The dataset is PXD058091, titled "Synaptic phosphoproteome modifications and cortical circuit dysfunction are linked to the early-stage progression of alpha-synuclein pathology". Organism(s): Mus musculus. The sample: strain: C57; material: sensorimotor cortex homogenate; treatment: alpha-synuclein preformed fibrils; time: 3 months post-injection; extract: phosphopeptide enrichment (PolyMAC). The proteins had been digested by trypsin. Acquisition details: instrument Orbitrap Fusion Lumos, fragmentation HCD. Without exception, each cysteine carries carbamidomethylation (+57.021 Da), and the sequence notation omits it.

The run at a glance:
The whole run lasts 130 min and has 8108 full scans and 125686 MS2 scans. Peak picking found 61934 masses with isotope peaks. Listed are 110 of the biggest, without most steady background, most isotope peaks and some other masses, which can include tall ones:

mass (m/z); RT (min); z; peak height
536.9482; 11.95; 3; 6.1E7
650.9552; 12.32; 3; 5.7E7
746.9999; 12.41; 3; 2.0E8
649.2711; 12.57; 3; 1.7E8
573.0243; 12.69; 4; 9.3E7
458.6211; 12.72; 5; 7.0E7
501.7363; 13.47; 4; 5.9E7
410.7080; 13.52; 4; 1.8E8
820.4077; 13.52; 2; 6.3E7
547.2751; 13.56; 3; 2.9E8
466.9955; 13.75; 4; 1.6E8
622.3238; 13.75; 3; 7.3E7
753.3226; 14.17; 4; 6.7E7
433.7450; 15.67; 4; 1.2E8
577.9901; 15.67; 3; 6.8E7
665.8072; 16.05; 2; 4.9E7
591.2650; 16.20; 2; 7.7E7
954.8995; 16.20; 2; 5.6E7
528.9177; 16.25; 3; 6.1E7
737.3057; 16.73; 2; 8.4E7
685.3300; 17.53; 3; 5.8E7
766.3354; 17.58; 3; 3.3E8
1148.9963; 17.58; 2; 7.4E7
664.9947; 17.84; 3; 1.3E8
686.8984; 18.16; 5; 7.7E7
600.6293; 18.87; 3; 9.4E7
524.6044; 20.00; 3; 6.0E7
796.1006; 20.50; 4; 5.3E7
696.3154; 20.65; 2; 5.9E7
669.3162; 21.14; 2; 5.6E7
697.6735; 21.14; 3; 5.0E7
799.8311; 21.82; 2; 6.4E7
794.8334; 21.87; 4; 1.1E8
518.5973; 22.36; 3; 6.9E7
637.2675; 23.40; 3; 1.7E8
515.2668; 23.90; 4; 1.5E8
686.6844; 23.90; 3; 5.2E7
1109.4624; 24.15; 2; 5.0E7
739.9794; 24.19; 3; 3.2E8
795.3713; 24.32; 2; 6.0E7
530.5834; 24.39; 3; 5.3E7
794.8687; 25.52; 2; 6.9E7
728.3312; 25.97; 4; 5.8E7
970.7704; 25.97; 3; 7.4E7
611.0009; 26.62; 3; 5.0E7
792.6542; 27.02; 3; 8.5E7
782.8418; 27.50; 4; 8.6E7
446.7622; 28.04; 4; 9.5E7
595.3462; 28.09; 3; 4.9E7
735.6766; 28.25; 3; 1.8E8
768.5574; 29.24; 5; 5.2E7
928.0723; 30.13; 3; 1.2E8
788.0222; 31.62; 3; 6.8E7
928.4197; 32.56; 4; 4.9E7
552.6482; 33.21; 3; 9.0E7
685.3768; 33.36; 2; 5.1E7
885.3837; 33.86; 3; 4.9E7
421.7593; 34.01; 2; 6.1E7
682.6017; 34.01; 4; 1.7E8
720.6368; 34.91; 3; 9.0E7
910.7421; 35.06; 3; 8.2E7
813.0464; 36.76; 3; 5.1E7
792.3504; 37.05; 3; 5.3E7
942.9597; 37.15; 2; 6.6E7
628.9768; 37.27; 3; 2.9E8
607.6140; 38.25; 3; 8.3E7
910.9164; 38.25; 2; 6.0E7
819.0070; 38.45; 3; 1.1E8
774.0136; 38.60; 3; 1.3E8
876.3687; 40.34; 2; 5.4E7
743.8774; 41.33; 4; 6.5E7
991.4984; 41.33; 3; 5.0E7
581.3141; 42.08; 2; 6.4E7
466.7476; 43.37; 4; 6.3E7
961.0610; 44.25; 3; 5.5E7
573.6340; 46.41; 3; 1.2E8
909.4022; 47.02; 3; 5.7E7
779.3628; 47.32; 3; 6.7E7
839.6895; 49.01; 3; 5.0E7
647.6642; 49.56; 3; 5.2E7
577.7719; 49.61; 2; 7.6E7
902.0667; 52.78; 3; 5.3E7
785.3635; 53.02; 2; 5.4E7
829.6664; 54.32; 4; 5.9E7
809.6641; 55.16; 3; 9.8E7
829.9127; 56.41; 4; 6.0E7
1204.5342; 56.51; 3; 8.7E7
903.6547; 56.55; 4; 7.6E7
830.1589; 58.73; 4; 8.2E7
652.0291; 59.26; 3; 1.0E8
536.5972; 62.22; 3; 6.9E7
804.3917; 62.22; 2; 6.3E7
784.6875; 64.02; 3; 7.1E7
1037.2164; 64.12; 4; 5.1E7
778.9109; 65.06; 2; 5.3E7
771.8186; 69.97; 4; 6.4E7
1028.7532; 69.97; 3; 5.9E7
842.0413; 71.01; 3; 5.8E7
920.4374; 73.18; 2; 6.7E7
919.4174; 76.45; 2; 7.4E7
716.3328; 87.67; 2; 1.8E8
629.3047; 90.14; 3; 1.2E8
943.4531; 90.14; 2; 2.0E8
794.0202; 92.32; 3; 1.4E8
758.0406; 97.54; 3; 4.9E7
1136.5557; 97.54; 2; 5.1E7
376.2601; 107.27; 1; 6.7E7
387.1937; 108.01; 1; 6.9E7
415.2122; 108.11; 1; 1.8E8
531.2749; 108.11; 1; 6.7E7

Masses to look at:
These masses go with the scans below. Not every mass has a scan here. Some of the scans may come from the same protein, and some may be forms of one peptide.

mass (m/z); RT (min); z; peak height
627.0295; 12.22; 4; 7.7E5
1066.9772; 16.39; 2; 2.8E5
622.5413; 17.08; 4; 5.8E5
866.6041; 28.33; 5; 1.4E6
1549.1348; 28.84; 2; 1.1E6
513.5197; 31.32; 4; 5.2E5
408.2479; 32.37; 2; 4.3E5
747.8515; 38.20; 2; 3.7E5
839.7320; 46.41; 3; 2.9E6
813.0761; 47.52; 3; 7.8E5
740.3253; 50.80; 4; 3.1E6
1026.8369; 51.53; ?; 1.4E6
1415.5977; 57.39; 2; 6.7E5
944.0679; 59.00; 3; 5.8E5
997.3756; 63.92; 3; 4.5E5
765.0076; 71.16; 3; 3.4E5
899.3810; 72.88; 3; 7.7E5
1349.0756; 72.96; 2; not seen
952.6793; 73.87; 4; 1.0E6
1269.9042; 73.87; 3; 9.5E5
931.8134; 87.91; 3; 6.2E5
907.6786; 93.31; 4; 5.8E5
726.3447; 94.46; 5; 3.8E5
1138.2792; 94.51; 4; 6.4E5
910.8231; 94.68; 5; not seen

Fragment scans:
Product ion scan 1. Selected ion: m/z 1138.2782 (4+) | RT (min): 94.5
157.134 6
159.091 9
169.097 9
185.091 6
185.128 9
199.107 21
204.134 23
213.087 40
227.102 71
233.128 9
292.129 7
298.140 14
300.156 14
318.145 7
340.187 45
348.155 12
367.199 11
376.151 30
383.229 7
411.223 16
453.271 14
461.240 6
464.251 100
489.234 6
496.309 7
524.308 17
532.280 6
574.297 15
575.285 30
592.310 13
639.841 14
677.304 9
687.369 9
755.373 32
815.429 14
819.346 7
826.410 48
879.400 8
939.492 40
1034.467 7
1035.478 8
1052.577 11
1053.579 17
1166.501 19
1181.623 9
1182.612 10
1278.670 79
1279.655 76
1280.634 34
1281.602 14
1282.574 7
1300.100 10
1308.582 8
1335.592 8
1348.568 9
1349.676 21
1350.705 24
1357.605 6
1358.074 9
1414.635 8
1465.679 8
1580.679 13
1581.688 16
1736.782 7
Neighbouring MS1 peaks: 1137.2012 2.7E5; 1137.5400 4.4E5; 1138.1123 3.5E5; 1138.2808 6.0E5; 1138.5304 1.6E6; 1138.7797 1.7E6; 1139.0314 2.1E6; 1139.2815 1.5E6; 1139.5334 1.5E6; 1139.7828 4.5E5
What each peak is: 464.251: y4, 1278.670: y11, 227.102: int(PE), 826.410: y7, 340.187: int(PEI), 939.492: y8, 213.087: int(PD), 755.373: y6, 376.151: int(PDY), 575.285: y5-17, 204.134: y2, 199.107: int(PE-28), 1166.501: b10, 524.308: int(PEIIA), 1581.688: b13 isotope, 411.223: int(IAPE), 639.841: y11^2, 453.271: int(PEII), 298.140: int(APE), 300.156: b3, 592.310: y5, 1580.679: b13, 1052.577: y9, 367.199: y3, 1181.623: y10, 159.091: immonium W, 1348.568: b23-17^2, 687.369: int(PEIIAY), 169.097: int(AP), 185.128: b2, 1465.679: b12, 292.129: int(YQ), 318.145: int(PYG), 1736.782: b15, 185.091: int(PD-28), 489.234: int(PDYI), 157.134: a2
Proposed sequence: IADFGMCKENIWDGVTTKTFCGT(+79.97)PDYIAPEIIAYQPYGK
Chance of being right: 45%
Runners-up: IADFGMCKENIWDGVTTKT(+79.97)FCGTPDYIAPEIIAYQPYGK (15%); IADFGMCKENIWDGVTT(+79.97)KTFCGTPDYIAPEIIAYQPYGK (10%); IADFGMCKENIWDGVT(+79.97)TKTFCGTPDYIAPEIIAYQPYGK (10%)
Too few site-determining ions to place the modification firmly.

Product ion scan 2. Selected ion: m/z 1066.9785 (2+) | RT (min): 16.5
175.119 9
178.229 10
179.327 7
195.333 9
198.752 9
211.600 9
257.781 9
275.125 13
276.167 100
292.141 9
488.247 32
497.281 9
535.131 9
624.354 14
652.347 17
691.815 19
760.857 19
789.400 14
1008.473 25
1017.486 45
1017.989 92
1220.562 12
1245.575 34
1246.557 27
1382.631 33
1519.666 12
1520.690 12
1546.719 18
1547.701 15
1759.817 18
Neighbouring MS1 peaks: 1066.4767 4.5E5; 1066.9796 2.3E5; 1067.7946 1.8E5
What each peak is: 276.167: y2, 1017.989: prec-98^2 isotope, 1017.486: prec-98^2, 1245.575: y13-98, 1382.631: y14-98, 488.247: y4, 691.815: y14-98^2, 1546.719: b16-98, 652.347: b6, 789.400: b7, 275.125: int(HH), 1220.562: b12, 175.119: y1
Proposed sequence: LSQSVHHGASSEGSLS(+79.97)PDTR via the M+1 peak
Chance of being right: 75%
Runners-up: LSQSVHHGASSEGS(+79.97)LSPDTR via the M+1 peak (10%)
Too few site-determining ions to place the modification firmly.

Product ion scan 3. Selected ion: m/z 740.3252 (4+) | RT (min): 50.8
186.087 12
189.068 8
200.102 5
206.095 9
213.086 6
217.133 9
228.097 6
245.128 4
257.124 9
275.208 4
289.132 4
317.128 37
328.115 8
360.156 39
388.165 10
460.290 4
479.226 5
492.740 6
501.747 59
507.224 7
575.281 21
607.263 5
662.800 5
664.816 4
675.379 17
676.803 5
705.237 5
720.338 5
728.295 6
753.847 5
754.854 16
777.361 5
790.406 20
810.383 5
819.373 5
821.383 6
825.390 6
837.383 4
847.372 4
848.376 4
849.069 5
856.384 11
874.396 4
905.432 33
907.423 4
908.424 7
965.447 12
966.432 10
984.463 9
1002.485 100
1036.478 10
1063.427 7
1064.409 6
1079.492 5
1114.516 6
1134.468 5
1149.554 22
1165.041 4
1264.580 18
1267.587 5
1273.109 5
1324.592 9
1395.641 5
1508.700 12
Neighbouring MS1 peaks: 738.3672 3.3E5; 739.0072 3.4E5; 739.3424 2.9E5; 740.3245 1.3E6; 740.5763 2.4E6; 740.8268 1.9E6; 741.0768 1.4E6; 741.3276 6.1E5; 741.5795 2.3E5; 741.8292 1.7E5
What each peak is: 1002.485: y9, 501.747: y9^2, 360.156: int(PFD), 317.128: b3, 905.432: y8, 1149.554: y10, 575.281: y10^2, 790.406: y7, 1264.580: y11, 675.379: y6, 754.854: y13^2, 186.087: int(GQ), 1508.700: y13, 856.384: b17-98^2, 388.165: b4, 217.133: int(PF-28), 257.124: int(GQA), 189.068: b2, 328.115: int(PDD), 507.224: int(PFDF), 213.086: int(PD), 492.740: y9-18^2, 1114.516: y20-98^2, 200.102: int(QA), 676.803: b14-98^2, 275.208: y2, 289.132: a3, 460.290: y4, 245.128: int(PF), 1165.041: y21-98^2
Proposed sequence: MGQAGSTIS(+79.97)NSHAQPFDFPDDSQNAKK
Chance of being right: 50%
Runners-up: MGQAGSTISNS(+79.97)HAQPFDFPDDSQNAKK (25%); MGQAGST(+79.97)ISNSHAQPFDFPDDSQNAKK (15%); MGQAGS(+79.97)TISNSHAQPFDFPDDSQNAKK (5%)
Too few site-determining ions to place the modification firmly.

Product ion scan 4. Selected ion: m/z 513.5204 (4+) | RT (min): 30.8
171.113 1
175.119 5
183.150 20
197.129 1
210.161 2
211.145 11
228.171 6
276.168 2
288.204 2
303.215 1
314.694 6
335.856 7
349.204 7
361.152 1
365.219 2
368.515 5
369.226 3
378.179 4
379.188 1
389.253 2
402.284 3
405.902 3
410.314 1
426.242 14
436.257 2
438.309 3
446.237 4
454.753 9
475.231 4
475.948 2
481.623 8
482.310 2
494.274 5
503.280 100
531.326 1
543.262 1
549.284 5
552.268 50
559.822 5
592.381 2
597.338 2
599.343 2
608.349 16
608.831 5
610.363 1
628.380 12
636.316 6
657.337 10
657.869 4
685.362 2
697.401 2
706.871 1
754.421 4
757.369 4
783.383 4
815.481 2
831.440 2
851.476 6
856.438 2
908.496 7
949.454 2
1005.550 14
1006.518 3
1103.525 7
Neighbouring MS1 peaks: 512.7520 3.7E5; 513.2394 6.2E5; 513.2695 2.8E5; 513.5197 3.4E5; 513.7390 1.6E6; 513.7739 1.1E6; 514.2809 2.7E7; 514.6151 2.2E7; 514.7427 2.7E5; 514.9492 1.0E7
What each peak is: 494.274: y10^2, 175.119: y1, 276.168: y2, 543.262: b4
Proposed sequence: RWEAPSSLHPSRGAGSVTR
Chance of being right: 35%
Probably mixed in: ENFSCLTR, charge 2, m/z 513.74; its peaks: 389.253: y3, 549.284: y4, 636.316: y5, 783.383: y6

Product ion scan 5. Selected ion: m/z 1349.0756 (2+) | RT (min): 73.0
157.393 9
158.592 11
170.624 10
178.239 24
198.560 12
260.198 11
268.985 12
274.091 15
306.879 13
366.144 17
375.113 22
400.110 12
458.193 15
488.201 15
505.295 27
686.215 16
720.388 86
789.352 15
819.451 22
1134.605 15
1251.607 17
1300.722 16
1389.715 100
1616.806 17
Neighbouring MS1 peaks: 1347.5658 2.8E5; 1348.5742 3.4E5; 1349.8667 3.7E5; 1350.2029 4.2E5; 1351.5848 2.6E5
What each peak is: 1389.715: y15, 720.388: y8, 505.295: y5, 819.451: y9, 375.113: b4, 488.201: b5, 1134.605: y12, 260.198: y2
Proposed sequence: SDDGLSTAS(+79.97)S(+79.97)PEPGTSDLVGSASSALK via the M+1 peak
Chance of being right: 30%
Runners-up: SDDGLS(+79.97)TASS(+79.97)PEPGTSDLVGSASSALK via the M+1 peak (25%); SDDGLST(+79.97)ASS(+79.97)PEPGTSDLVGSASSALK via the M+1 peak (20%); SDDGLS(+79.97)TAS(+79.97)SPEPGTSDLVGSASSALK via the M+1 peak (5%)
Too few site-determining ions to place the modification firmly.

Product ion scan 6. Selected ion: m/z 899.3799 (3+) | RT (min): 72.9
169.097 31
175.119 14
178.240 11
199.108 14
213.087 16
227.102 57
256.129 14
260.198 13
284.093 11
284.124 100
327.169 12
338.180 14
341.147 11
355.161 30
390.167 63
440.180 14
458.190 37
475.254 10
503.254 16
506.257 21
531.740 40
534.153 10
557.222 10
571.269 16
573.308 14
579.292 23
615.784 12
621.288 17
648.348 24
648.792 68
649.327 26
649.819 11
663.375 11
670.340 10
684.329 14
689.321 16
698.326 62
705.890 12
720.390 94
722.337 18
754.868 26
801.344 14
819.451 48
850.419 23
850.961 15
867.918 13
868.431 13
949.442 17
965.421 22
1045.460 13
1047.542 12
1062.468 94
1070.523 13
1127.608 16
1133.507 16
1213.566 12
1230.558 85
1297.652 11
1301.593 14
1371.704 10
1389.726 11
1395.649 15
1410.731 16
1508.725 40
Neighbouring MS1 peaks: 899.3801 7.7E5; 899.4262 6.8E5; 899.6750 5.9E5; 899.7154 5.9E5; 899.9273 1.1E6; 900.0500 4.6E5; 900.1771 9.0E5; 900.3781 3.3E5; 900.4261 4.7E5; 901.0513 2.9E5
What each peak is: 720.390: y8, 819.451: y9, 260.198: y2, 663.375: y7, 1389.726: y15, 1371.704: y15-18, 557.222: b6-98
Proposed sequence: S(+79.97)DDGLSTASS(+79.97)PEPGTSDLVGSASSALK
Chance of being right: 20%
Runners-up: SDDGLS(+79.97)TASS(+79.97)PEPGTSDLVGSASSALK (10%); S(+79.97)DDGLSTAS(+79.97)SPEPGTSDLVGSASSALK (5%); SDDGLSTAS(+79.97)S(+79.97)PEPGTSDLVGSASSALK (5%)
Too few site-determining ions to place the modification firmly.

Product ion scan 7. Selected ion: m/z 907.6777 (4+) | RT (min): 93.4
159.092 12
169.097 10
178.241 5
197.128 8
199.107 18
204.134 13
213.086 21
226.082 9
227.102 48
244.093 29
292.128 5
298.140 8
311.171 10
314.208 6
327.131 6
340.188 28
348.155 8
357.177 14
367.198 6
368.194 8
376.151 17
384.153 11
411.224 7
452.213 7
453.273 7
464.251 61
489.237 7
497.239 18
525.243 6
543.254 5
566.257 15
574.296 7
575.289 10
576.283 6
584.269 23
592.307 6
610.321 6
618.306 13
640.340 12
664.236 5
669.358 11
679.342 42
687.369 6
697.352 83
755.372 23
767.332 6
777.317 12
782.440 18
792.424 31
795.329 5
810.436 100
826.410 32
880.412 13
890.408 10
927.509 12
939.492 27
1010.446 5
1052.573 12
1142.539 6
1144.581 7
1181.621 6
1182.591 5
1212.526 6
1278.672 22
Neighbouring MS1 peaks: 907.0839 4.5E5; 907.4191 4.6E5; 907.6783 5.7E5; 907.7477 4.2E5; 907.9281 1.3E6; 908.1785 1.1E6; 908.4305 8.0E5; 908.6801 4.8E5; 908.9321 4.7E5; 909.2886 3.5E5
What each peak is: 464.251: y4, 826.410: y7, 244.093: b2, 340.188: int(PEI), 939.492: y8, 755.372: y6, 1278.672: y11, 376.151: int(PDY), 357.177: b3, 204.134: y2, 159.092: immonium W, 1052.573: y9, 226.082: b2-18, 298.140: int(APE), 411.224: int(IAPE), 489.237: int(PDYI), 453.273: int(PEII), 1181.621: y10, 367.198: y3, 592.307: y5, 525.243: b4-18, 687.369: int(PEIIAY), 543.254: b4
Proposed sequence: ENIWDGVTTKTFCGT(+79.97)PDYIAPEIIAYQPYGK
Chance of being right: 30%
Runners-up: ENIWDGVTTKTFCGTPDY(+79.97)IAPEIIAYQPYGK (25%); ENIWDGVT(+79.97)TKTFCGTPDYIAPEIIAYQPYGK (15%); ENIWDGVTT(+79.97)KTFCGTPDYIAPEIIAYQPYGK (10%)
Too few site-determining ions to place the modification firmly.

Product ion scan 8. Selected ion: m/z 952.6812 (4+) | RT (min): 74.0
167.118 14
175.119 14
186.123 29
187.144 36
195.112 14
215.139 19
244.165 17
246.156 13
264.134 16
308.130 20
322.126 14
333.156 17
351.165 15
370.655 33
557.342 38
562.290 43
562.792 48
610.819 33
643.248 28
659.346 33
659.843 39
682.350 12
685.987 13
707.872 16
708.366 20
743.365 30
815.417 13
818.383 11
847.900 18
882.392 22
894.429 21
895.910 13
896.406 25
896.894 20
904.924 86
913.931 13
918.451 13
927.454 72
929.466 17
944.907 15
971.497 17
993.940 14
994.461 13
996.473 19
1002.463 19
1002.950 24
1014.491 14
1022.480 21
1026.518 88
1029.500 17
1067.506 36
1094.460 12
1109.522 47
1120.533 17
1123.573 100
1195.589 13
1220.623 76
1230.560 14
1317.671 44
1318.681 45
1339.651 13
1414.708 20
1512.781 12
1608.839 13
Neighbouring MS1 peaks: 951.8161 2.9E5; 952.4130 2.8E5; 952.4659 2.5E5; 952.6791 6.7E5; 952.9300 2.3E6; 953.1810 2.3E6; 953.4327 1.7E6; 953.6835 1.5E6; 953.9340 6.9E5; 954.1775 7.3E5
What each peak is: 1123.573: y10, 1026.518: y9, 1220.623: y11, 562.792: y10^2 isotope, 1318.681: y12 isotope, 1317.671: y12, 562.290: y10^2, 659.843: y12^2 isotope, 557.342: y5, 187.144: a2, 610.819: y11^2, 659.346: y12^2, 186.123: y3-18^2, 643.248: int(PPSS(+79.97)PP), 215.139: b2, 929.466: y8, 244.165: a3, 707.872: y13^2, 175.119: y1, 815.417: y7, 1608.839: y15
Proposed sequence: TLGSQS(+79.97)FNTSDSTMLTPPSS(+79.97)PPPPPPPNEEPATLR
Chance of being right: 10%
Runners-up: TLGS(+79.97)QSFNTSDSTMLTPPSS(+79.97)PPPPPPPNEEPATLR (5%); TLGSQSFNTSDSTMLT(+79.97)PPSS(+79.97)PPPPPPPNEEPATLR (5%); TLGSQS(+79.97)FNTSDSTMLT(+79.97)PPSSPPPPPPPNEEPATLR (5%)
Too few site-determining ions to place the modification firmly.

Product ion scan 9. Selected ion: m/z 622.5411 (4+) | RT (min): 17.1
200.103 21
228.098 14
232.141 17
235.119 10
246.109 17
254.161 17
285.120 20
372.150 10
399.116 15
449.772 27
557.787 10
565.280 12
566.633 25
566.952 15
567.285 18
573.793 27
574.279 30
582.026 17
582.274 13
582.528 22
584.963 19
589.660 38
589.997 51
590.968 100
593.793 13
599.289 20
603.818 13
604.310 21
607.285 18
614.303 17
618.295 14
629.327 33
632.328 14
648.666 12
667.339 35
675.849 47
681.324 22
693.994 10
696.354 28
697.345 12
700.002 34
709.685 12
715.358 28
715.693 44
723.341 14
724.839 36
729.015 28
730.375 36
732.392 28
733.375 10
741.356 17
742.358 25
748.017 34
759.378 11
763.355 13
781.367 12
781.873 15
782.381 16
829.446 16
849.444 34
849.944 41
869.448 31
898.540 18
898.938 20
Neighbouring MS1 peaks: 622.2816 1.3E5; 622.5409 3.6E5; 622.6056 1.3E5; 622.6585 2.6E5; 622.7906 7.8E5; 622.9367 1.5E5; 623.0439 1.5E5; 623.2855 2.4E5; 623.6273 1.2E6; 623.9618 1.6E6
What each peak is: 675.849: y14-98^2, 849.944: y17-98^2 isotope, 724.839: y14^2, 849.444: y17-98^2, 700.002: y21^3, 748.017: y23^3, 732.392: y15-98^2, 729.015: y22^3, 681.324: y13^2, 285.120: b4-18, 599.289: y17^3, 232.141: y2, 246.109: b3, 782.381: y15^2 2nd isotope, 781.873: y15^2 isotope, 618.295: prec-17^4, 228.098: b3-18, 632.328: y13-98^2, 582.274: b20^3, 603.818: y12-98^2, 781.367: y15^2, 372.150: y6^2
Proposed sequence: SGTGSGGSTPHISGPGPGRPSS(+79.97)KEGR
Chance of being right: 60%
Runners-up: SGTGSGGSTPHISGPGPGRPS(+79.97)SKEGR (30%)
Too few site-determining ions to place the modification firmly.

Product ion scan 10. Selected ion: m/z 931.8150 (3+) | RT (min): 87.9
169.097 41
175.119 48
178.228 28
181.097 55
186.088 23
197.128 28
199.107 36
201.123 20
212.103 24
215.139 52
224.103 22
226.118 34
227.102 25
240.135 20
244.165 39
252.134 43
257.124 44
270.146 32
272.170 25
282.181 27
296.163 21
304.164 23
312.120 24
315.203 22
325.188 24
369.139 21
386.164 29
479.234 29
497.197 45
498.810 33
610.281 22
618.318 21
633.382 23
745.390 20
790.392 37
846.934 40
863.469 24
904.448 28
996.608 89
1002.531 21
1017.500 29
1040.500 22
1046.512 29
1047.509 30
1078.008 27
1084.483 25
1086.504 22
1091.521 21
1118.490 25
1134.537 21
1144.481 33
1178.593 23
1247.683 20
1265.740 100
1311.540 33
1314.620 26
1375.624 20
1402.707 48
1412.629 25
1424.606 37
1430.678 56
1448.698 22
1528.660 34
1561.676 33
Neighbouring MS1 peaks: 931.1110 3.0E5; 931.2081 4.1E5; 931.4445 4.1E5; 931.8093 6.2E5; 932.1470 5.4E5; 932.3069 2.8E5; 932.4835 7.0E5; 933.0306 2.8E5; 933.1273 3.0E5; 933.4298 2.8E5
What each peak is: 1265.740: y13, 996.608: y10, 1430.678: b14-98, 497.197: b5, 257.124: int(AGQ), 252.134: int(PTA-18), 244.165: y2, 1528.660: b14, 1144.481: b10, 498.810: y10^2, 270.146: int(PTA), 1047.509: b10-98 isotope, 1046.512: b10-98, 386.164: int(EAGQ), 282.181: int(PAL), 312.120: b3, 633.382: y13^2, 610.281: b6, 315.203: y3, 369.139: b4, 240.135: int(APA)
Proposed sequence: (-17.03)-QEAGQIS(+79.97)PNRPTSVPTAPALSSIIAPK
Chance of being right: 90%

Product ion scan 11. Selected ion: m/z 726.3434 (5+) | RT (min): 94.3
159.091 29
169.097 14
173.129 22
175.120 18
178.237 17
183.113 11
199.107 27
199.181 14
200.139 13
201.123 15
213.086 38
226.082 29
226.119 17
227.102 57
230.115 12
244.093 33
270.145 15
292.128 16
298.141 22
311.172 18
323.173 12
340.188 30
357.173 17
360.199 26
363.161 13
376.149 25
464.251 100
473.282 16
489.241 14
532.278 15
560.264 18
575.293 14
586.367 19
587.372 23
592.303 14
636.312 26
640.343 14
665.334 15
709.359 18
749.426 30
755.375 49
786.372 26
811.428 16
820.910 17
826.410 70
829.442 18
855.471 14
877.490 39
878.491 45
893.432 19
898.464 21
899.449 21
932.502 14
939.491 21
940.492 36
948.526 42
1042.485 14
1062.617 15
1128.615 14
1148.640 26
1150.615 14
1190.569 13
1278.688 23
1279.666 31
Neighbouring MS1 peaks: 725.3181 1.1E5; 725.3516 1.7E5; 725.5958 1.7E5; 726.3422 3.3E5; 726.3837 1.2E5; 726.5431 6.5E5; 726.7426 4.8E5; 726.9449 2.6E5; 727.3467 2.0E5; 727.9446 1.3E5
What each peak is: 464.251: y4, 826.410: y7, 755.375: y6, 244.093: b2, 340.188: int(PEI), 159.091: immonium W, 226.082: b2-18, 1278.688: y11, 298.141: int(APE), 939.491: y8, 357.173: b3, 592.303: y5, 575.293: y5-17
Proposed sequence: ENIWDGVTTKTFCGTPDY(+79.97)IAPEIIAYQPYGK
Chance of being right: 45%
Runners-up: ENIWDGVTTKTFCGT(+79.97)PDYIAPEIIAYQPYGK (20%); ENIWDGVT(+79.97)TKTFCGTPDYIAPEIIAYQPYGK (10%); ENIWDGVTT(+79.97)KTFCGTPDYIAPEIIAYQPYGK (5%)
Too few site-determining ions to place the modification firmly.

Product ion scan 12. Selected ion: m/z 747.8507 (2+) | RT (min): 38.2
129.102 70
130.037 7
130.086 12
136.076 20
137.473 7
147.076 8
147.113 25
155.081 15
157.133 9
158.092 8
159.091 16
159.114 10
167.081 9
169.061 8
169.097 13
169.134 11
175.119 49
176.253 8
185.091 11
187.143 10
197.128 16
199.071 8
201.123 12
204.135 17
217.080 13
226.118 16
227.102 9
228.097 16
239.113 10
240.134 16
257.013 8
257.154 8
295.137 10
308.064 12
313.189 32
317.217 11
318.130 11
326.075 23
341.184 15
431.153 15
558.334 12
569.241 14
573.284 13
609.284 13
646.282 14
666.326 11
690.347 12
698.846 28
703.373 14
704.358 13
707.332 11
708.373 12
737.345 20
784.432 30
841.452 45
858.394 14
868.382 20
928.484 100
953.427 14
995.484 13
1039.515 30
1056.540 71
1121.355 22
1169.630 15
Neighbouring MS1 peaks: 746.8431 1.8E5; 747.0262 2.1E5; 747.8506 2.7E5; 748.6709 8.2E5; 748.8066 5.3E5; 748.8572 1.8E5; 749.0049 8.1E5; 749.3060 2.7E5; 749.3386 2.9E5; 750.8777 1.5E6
What each peak is: 928.484: y9, 1056.540: y10, 175.119: y1, 841.452: y8, 784.432: y7, 1039.515: y10-17, 326.075: b3, 228.097: b3-98, 1169.630: y11, 341.184: b4-98, 558.334: y5, 308.064: b3-18, 158.092: y1-17
Proposed sequence: S(+79.97)GTIQSGPEGNLVR
Chance of being right: 90%
Runners-up: SGT(+79.97)IQSGPEGNLVR (10%)
Too few site-determining ions to place the modification firmly.

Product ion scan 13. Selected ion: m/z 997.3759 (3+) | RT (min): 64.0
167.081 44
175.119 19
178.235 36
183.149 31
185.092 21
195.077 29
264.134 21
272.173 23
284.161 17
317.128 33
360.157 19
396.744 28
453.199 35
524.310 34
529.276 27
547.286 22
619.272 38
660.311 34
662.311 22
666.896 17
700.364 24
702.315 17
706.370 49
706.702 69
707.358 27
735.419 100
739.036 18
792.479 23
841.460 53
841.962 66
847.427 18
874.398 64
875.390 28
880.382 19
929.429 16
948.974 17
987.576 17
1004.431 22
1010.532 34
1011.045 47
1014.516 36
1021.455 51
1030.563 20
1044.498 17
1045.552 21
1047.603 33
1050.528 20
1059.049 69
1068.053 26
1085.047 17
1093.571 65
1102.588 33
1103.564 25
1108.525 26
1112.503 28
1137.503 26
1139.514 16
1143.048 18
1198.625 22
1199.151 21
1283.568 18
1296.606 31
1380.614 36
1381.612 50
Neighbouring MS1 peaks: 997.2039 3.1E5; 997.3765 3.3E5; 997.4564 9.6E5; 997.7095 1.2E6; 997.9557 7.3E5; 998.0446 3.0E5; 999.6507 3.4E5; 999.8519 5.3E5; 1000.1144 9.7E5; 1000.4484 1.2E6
What each peak is: 874.398: y8, 1021.455: y9, 1381.612: y12 isotope, 1380.614: y12, 317.128: b3, 529.276: y5-18, 662.311: y6, 547.286: y5, 1004.431: y9-17, 1283.568: y11
Proposed sequence: MGQAGS(+79.97)TIS(+79.97)NS(+79.97)HAQPFDFPDDSQNAK
Chance of being right: 30%
Runners-up: MGQAGS(+79.97)T(+79.97)ISNS(+79.97)HAQPFDFPDDSQNAK (20%); MGQAGS(+79.97)T(+79.97)IS(+79.97)NSHAQPFDFPDDSQNAK (20%); MGQAGST(+79.97)IS(+79.97)NS(+79.97)HAQPFDFPDDSQNAK (15%)
Too few site-determining ions to place the modification firmly.

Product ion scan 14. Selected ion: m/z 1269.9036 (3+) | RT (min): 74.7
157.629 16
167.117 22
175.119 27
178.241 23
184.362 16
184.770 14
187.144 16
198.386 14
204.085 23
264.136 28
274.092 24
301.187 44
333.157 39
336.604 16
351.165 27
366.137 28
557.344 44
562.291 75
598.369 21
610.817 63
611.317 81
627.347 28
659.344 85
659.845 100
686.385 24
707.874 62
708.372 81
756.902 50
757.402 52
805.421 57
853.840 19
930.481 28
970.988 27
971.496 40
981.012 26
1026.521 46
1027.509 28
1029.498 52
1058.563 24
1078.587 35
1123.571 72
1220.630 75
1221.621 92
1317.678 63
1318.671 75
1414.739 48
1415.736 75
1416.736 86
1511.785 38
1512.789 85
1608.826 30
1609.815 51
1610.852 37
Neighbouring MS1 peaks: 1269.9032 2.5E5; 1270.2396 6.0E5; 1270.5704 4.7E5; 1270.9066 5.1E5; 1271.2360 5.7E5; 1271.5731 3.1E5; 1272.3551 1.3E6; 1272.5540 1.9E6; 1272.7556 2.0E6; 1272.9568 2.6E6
What each peak is: 659.845: y12^2 isotope, 1416.736: y13 2nd isotope, 659.344: y12^2, 708.372: y13^2 isotope, 611.317: y11^2 isotope, 562.291: y10^2, 1220.630: y11, 1415.736: y13 isotope, 1318.671: y12 isotope, 1123.571: y10, 1317.678: y12, 610.817: y11^2, 707.874: y13^2, 1414.739: y13, 1026.521: y9, 557.344: y5, 1511.785: y14, 1608.826: y15, 175.119: y1, 686.385: y6, 187.144: a2
Proposed sequence: TLGSQS(+79.97)FNTSDSTMLTPPSS(+79.97)PPPPPPPNEEPATLR
Chance of being right: 10%
Runners-up: T(+79.97)LGSQSFNTSDSTMLTPPSS(+79.97)PPPPPPPNEEPATLR (5%); TLGS(+79.97)QSFNTSDSTMLTPPSS(+79.97)PPPPPPPNEEPATLR (5%); TLGSQSFNTSDSTMLT(+79.97)PPSS(+79.97)PPPPPPPNEEPATLR (5%)
Too few site-determining ions to place the modification firmly.

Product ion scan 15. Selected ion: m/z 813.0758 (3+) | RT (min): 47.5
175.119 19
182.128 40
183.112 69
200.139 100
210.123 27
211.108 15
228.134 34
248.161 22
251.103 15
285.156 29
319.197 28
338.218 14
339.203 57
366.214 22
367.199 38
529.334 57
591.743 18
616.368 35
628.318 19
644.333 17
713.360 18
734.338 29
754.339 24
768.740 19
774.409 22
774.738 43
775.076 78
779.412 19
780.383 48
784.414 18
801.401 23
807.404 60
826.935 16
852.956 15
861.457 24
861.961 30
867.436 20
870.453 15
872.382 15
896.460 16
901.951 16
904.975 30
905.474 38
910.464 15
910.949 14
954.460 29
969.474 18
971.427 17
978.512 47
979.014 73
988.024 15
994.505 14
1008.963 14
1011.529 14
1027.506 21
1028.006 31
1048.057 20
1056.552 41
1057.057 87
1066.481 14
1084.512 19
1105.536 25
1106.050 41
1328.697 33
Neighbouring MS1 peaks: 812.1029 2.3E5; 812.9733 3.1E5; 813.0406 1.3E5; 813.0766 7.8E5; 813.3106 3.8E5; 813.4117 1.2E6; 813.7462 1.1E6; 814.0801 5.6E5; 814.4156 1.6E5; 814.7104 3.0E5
What each peak is: 200.139: a2, 979.014: y19-98^2 isotope, 807.404: prec-17^3, 529.334: y5, 978.512: y19-98^2, 1056.552: y10-17, 367.199: b4-17, 905.474: y18-98^2 isotope, 616.368: y6, 228.134: b2, 1328.697: y13, 1028.006: y19^2 isotope, 904.975: y18-98^2, 861.961: y17-98^2 isotope, 285.156: b3, 319.197: y3, 210.123: b2-18, 1105.536: y21^2, 861.457: y17-98^2, 366.214: b4-18, 248.161: y2, 1027.506: y19^2, 211.108: b2-17, 1011.529: b10-98
Proposed sequence: QVGVFSPARS(+79.97)PGTEEAKSPLATK
Chance of being right: 75%
Runners-up: QVGVFS(+79.97)PARSPGTEEAKSPLATK (10%)
Too few site-determining ions to place the modification firmly.

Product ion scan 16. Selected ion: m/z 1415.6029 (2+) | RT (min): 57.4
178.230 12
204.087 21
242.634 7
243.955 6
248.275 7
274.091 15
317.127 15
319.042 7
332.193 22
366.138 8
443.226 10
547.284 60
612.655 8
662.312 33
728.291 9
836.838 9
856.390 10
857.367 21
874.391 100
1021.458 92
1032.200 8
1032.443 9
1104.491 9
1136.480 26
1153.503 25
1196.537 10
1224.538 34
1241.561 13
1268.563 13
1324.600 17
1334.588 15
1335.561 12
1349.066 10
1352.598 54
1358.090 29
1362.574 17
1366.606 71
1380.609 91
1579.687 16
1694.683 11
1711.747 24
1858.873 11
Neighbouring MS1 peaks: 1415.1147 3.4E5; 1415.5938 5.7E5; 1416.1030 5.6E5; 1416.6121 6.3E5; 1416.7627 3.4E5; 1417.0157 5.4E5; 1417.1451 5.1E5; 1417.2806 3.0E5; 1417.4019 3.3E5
What each peak is: 874.391: y8, 1021.458: y9, 1380.609: y12, 1366.606: prec-98^2, 547.284: y5, 1352.598: b14-98, 1224.538: b13-98, 662.312: y6, 1136.480: y10, 1153.503: b12-98, 1711.747: b17-98, 332.193: y3, 857.367: y8-17, 1579.687: y14, 317.127: b3, 1694.683: b16, 856.390: y8-18, 443.226: y4-17
Proposed sequence: MGQAGSTISNS(+79.97)HAQPFDFPDDSQNAK
Chance of being right: 30%
Runners-up: MGQAGS(+79.97)TISNSHAQPFDFPDDSQNAK (25%); MGQAGSTIS(+79.97)NSHAQPFDFPDDSQNAK (20%); MGQAGST(+79.97)ISNSHAQPFDFPDDSQNAK (15%)
Too few site-determining ions to place the modification firmly.

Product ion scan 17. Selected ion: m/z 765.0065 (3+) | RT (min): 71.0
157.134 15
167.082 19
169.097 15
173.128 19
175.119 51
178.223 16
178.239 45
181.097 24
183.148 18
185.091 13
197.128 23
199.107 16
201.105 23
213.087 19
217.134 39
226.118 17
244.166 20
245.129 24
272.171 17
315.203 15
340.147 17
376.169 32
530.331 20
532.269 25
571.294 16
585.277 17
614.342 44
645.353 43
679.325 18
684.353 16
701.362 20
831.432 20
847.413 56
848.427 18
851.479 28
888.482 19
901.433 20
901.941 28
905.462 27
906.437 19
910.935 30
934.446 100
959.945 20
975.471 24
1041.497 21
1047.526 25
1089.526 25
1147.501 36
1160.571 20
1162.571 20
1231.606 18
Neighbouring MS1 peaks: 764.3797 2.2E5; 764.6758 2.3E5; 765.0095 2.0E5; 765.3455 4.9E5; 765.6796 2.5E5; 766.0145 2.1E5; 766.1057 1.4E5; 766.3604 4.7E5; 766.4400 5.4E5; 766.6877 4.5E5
What each peak is: 934.446: y8, 847.413: y7, 175.119: y1, 614.342: b5-98, 645.353: y5, 1147.501: b10-98, 1047.526: y9, 530.331: y4, 701.362: b6-98, 1162.571: y10
Proposed sequence: RQLS(+79.97)FSEDSDLSSDDILER via the M+1 peak
Chance of being right: 65%
Runners-up: RQLSFSEDS(+79.97)DLSSDDILER via the M+1 peak (30%); RQLSFS(+79.97)EDSDLSSDDILER via the M+1 peak (5%)
Too few site-determining ions to place the modification firmly.

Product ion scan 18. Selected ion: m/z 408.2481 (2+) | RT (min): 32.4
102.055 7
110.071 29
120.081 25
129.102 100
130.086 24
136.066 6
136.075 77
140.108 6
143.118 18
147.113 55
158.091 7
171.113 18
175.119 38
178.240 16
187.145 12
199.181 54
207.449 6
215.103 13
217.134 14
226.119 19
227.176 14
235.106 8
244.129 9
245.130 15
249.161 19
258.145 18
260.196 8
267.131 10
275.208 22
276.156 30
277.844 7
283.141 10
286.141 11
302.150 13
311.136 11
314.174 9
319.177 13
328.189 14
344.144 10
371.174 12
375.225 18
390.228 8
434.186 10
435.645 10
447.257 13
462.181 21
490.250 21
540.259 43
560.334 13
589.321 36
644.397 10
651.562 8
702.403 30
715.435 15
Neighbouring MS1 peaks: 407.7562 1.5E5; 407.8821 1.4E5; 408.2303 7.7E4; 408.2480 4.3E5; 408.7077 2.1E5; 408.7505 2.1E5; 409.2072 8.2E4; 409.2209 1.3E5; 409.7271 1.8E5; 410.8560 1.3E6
What each peak is: 129.102: y1-18, 147.113: y1, 199.181: a2, 589.321: y5, 702.403: y6, 276.156: y2, 130.086: y1-17, 490.250: y4, 258.145: y2-18, 375.225: y3, 328.189: int(LVD), 227.176: b2, 344.144: int(DVE), 314.174: int(VDV), 102.055: immonium E
Proposed sequence: ILVDVEK
Chance of being right: 98%

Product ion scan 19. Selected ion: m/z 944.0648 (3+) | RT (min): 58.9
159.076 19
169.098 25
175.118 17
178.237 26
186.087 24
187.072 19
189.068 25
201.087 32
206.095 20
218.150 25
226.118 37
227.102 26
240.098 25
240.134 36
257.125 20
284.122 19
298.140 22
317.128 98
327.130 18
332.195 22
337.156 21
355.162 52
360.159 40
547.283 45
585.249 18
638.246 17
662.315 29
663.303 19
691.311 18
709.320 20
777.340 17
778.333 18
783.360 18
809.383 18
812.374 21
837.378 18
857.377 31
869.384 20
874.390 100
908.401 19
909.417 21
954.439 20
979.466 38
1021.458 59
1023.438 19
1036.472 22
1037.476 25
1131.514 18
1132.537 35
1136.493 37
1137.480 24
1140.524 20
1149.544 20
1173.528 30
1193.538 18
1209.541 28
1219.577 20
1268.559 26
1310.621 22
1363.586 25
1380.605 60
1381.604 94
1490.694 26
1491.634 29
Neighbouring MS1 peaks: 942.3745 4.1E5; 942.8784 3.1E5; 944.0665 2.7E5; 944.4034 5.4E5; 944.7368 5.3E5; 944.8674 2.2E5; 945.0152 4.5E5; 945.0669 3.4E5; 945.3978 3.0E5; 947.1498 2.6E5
What each peak is: 874.390: y8, 317.128: b3, 1381.604: y12 isotope, 1380.605: y12, 1021.458: y9, 547.283: y5, 1136.493: y10, 857.377: y8-17, 1491.634: y13-17, 662.315: y6, 1363.586: y12-17, 218.150: y2, 189.068: b2, 332.195: y3, 257.125: int(GQA), 777.340: y7
Proposed sequence: MGQAGS(+79.97)TISNSHAQPFDFPDDSQNAK
Chance of being right: 30%
Runners-up: MGQAGST(+79.97)ISNSHAQPFDFPDDSQNAK (20%); MGQAGSTISNS(+79.97)HAQPFDFPDDSQNAK (20%); MGQAGSTIS(+79.97)NSHAQPFDFPDDSQNAK (20%)
Too few site-determining ions to place the modification firmly.

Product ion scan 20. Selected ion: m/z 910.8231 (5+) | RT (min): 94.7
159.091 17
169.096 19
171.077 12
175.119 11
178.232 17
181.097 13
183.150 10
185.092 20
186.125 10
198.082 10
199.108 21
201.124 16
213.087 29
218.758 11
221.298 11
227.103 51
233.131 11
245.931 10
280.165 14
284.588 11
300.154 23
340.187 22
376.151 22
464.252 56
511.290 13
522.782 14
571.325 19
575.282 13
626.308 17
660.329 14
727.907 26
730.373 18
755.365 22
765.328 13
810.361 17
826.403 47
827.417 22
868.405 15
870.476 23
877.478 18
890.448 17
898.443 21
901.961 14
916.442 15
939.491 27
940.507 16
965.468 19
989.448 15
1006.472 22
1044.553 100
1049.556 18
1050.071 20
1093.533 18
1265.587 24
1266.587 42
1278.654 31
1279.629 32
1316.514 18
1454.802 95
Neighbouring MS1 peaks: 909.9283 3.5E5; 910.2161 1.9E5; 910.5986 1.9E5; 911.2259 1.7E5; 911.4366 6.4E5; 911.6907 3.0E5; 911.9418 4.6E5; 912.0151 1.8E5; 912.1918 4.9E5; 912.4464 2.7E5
What each peak is: 464.252: y4, 826.403: y7, 1266.587: b22^2, 1278.654: y11, 939.491: y8, 300.154: b3, 340.187: int(PEI), 755.365: y6, 376.151: int(PDY), 810.361: b14-18^2, 159.091: immonium W, 575.282: y5-17, 186.125: y2-18
Proposed sequence: IADFGMCKENIWDGVTTKTFCGT(+79.97)PDYIAPEIIAYQPYGK
Chance of being right: 25%
Runners-up: IADFGMCKENIWDGVTTKTFCGTPDY(+79.97)IAPEIIAYQPYGK (15%); IADFGMCKENIWDGVT(+79.97)TKTFCGTPDYIAPEIIAYQPYGK (5%); IADFGMCKENIWDGVTTKT(+79.97)FCGTPDYIAPEIIAYQPYGK (5%)
Too few site-determining ions to place the modification firmly.

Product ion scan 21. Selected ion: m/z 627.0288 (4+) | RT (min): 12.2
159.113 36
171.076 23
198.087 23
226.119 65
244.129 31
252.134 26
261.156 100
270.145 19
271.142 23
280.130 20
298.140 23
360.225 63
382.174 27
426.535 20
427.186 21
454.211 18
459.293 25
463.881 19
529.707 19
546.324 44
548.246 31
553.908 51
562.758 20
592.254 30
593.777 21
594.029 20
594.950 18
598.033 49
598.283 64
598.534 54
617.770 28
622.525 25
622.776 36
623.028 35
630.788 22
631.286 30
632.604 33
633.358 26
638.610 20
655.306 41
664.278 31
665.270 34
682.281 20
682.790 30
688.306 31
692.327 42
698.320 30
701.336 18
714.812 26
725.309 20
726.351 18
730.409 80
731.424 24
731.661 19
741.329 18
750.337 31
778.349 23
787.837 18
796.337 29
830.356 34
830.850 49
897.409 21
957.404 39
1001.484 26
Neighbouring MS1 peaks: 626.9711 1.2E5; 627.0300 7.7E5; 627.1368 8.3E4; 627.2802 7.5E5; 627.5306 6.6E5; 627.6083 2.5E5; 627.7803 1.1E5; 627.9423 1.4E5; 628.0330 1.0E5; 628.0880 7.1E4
What each peak is: 261.156: y2, 730.409: y7, 360.225: y3, 546.324: y5, 622.776: prec-17^4, 623.028: prec-17^4 isotope, 244.129: y2-17, 631.286: b12-18^2 isotope, 682.790: y12^2, 796.337: b15-17^2, 1001.484: y10-98, 633.358: y6, 459.293: y4, 622.525: prec-18^4, 198.087: b2-18, 778.349: b8-18, 298.140: b3-17, 630.788: b12-18^2, 897.409: y8, 427.186: b4-17
Proposed sequence: QSVEASGHHAHHQSDS(+79.97)PSSVVNK
Chance of being right: 80%
Runners-up: QSVEASGHHAHHQS(+79.97)DSPSSVVNK (5%)
Too few site-determining ions to place the modification firmly.

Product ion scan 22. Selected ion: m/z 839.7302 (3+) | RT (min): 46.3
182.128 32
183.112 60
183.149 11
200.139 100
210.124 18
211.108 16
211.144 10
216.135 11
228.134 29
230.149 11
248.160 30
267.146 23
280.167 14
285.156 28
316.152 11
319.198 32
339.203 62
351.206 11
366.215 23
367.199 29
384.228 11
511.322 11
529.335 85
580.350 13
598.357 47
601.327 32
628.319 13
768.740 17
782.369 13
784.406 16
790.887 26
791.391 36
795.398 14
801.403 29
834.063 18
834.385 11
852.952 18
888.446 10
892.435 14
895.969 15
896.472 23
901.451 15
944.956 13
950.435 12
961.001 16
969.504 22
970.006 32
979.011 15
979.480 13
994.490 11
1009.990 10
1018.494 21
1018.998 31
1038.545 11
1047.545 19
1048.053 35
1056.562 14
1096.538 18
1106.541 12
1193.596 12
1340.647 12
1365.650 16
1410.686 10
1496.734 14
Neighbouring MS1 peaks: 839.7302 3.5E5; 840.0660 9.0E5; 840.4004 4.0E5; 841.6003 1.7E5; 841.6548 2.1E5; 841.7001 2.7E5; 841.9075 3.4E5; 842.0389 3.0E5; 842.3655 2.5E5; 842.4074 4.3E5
What each peak is: 200.139: a2, 529.335: y5, 598.357: y6-98, 319.198: y3, 1018.998: y19-98^2 isotope, 248.160: y2, 367.199: b4-17, 228.134: b2, 285.156: b3, 366.215: b4-18, 267.146: b3-18, 1018.494: y19-98^2, 834.063: prec-17^3, 1096.538: y21-98^2, 210.124: b2-18, 211.108: b2-17, 901.451: y17-98^2, 944.956: y18-98^2, 950.435: y17^2, 230.149: y2-18, 384.228: b4, 511.322: y5-18, 183.149: int(PL-28), 211.144: int(PL)
Proposed sequence: QVGVFSPARS(+79.97)PGTEEAKS(+79.97)PLATK
Chance of being right: 75%
Runners-up: QVGVFSPARSPGT(+79.97)EEAKS(+79.97)PLATK (10%)
Too few site-determining ions to place the modification firmly.

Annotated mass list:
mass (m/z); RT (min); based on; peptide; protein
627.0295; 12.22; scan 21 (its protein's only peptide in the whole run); QSVEASGHHAHHQSDS(+79.97)PSSVVNK (site uncertain); Dcaf6 (rests on one peptide)
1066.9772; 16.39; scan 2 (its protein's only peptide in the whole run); LSQSVHHGASSEGSLS(+79.97)PDTR via the M+1 peak (site uncertain); Wasf3 (rests on one peptide)
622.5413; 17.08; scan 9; SGTGSGGSTPHISGPGPGRPSS(+79.97)KEGR (site uncertain); Bcl11a
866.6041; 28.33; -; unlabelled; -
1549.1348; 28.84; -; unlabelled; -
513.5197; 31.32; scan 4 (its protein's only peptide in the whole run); RWEAPSSLHPSRGAGSVTR (only a guess); Leng8, if the peptide is right (rests on one peptide)
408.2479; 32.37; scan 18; ILVDVEK; Pygb
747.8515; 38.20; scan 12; S(+79.97)GTIQSGPEGNLVR (site uncertain); Lrrc8c
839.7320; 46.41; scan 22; QVGVFSPARS(+79.97)PGTEEAKS(+79.97)PLATK (site uncertain); Mical3
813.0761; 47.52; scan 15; QVGVFSPARS(+79.97)PGTEEAKSPLATK (site uncertain); Mical3
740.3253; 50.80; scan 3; MGQAGSTIS(+79.97)NSHAQPFDFPDDSQNAKK (site uncertain); Gja1
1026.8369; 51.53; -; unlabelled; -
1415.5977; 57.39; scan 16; MGQAGSTISNS(+79.97)HAQPFDFPDDSQNAK (site uncertain); Gja1
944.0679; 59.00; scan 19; MGQAGS(+79.97)TISNSHAQPFDFPDDSQNAK (site uncertain); Gja1
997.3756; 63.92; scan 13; MGQAGS(+79.97)TIS(+79.97)NS(+79.97)HAQPFDFPDDSQNAK (site uncertain); Gja1
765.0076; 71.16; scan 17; RQLS(+79.97)FSEDSDLSSDDILER via the M+1 peak (site uncertain); Mical3
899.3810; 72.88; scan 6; S(+79.97)DDGLSTASS(+79.97)PEPGTSDLVGSASSALK (only a guess); Bcl11a, if the peptide is right
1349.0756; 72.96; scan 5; SDDGLSTAS(+79.97)S(+79.97)PEPGTSDLVGSASSALK via the M+1 peak (only a guess); Bcl11a, if the peptide is right
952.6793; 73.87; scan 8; TLGSQS(+79.97)FNTSDSTMLTPPSS(+79.97)PPPPPPPNEEPATLR (only a guess); Mical3, if the peptide is right
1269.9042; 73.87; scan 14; TLGSQS(+79.97)FNTSDSTMLTPPSS(+79.97)PPPPPPPNEEPATLR (only a guess); Mical3, if the peptide is right
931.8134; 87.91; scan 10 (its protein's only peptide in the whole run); (-17.03)-QEAGQIS(+79.97)PNRPTSVPTAPALSSIIAPK; Tom1l1 (rests on one peptide)
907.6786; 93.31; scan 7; ENIWDGVTTKTFCGT(+79.97)PDYIAPEIIAYQPYGK (only a guess); Prkcb, if the peptide is right
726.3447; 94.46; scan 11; ENIWDGVTTKTFCGTPDY(+79.97)IAPEIIAYQPYGK (site uncertain); Prkcb
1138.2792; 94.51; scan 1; IADFGMCKENIWDGVTTKTFCGT(+79.97)PDYIAPEIIAYQPYGK (only a guess); Prkcb, if the peptide is right
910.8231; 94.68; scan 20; IADFGMCKENIWDGVTTKTFCGT(+79.97)PDYIAPEIIAYQPYGK (only a guess); Prkcb, if the peptide is right

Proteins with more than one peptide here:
- Scans 3, 13, 16 and 19: 2 peptides of Gap junction alpha-1 protein (Gja1, P23242). These scans cover residues 320-346 of its 382 residues.
- Scans 15, 17 and 22: 2 peptides of [F-actin]-monooxygenase MICAL3 (Mical3, Q8CJ19). These scans cover residues 1162-1184 and 1780-1798 of its 1993 residues. Scans 8 and 14 may belong here too.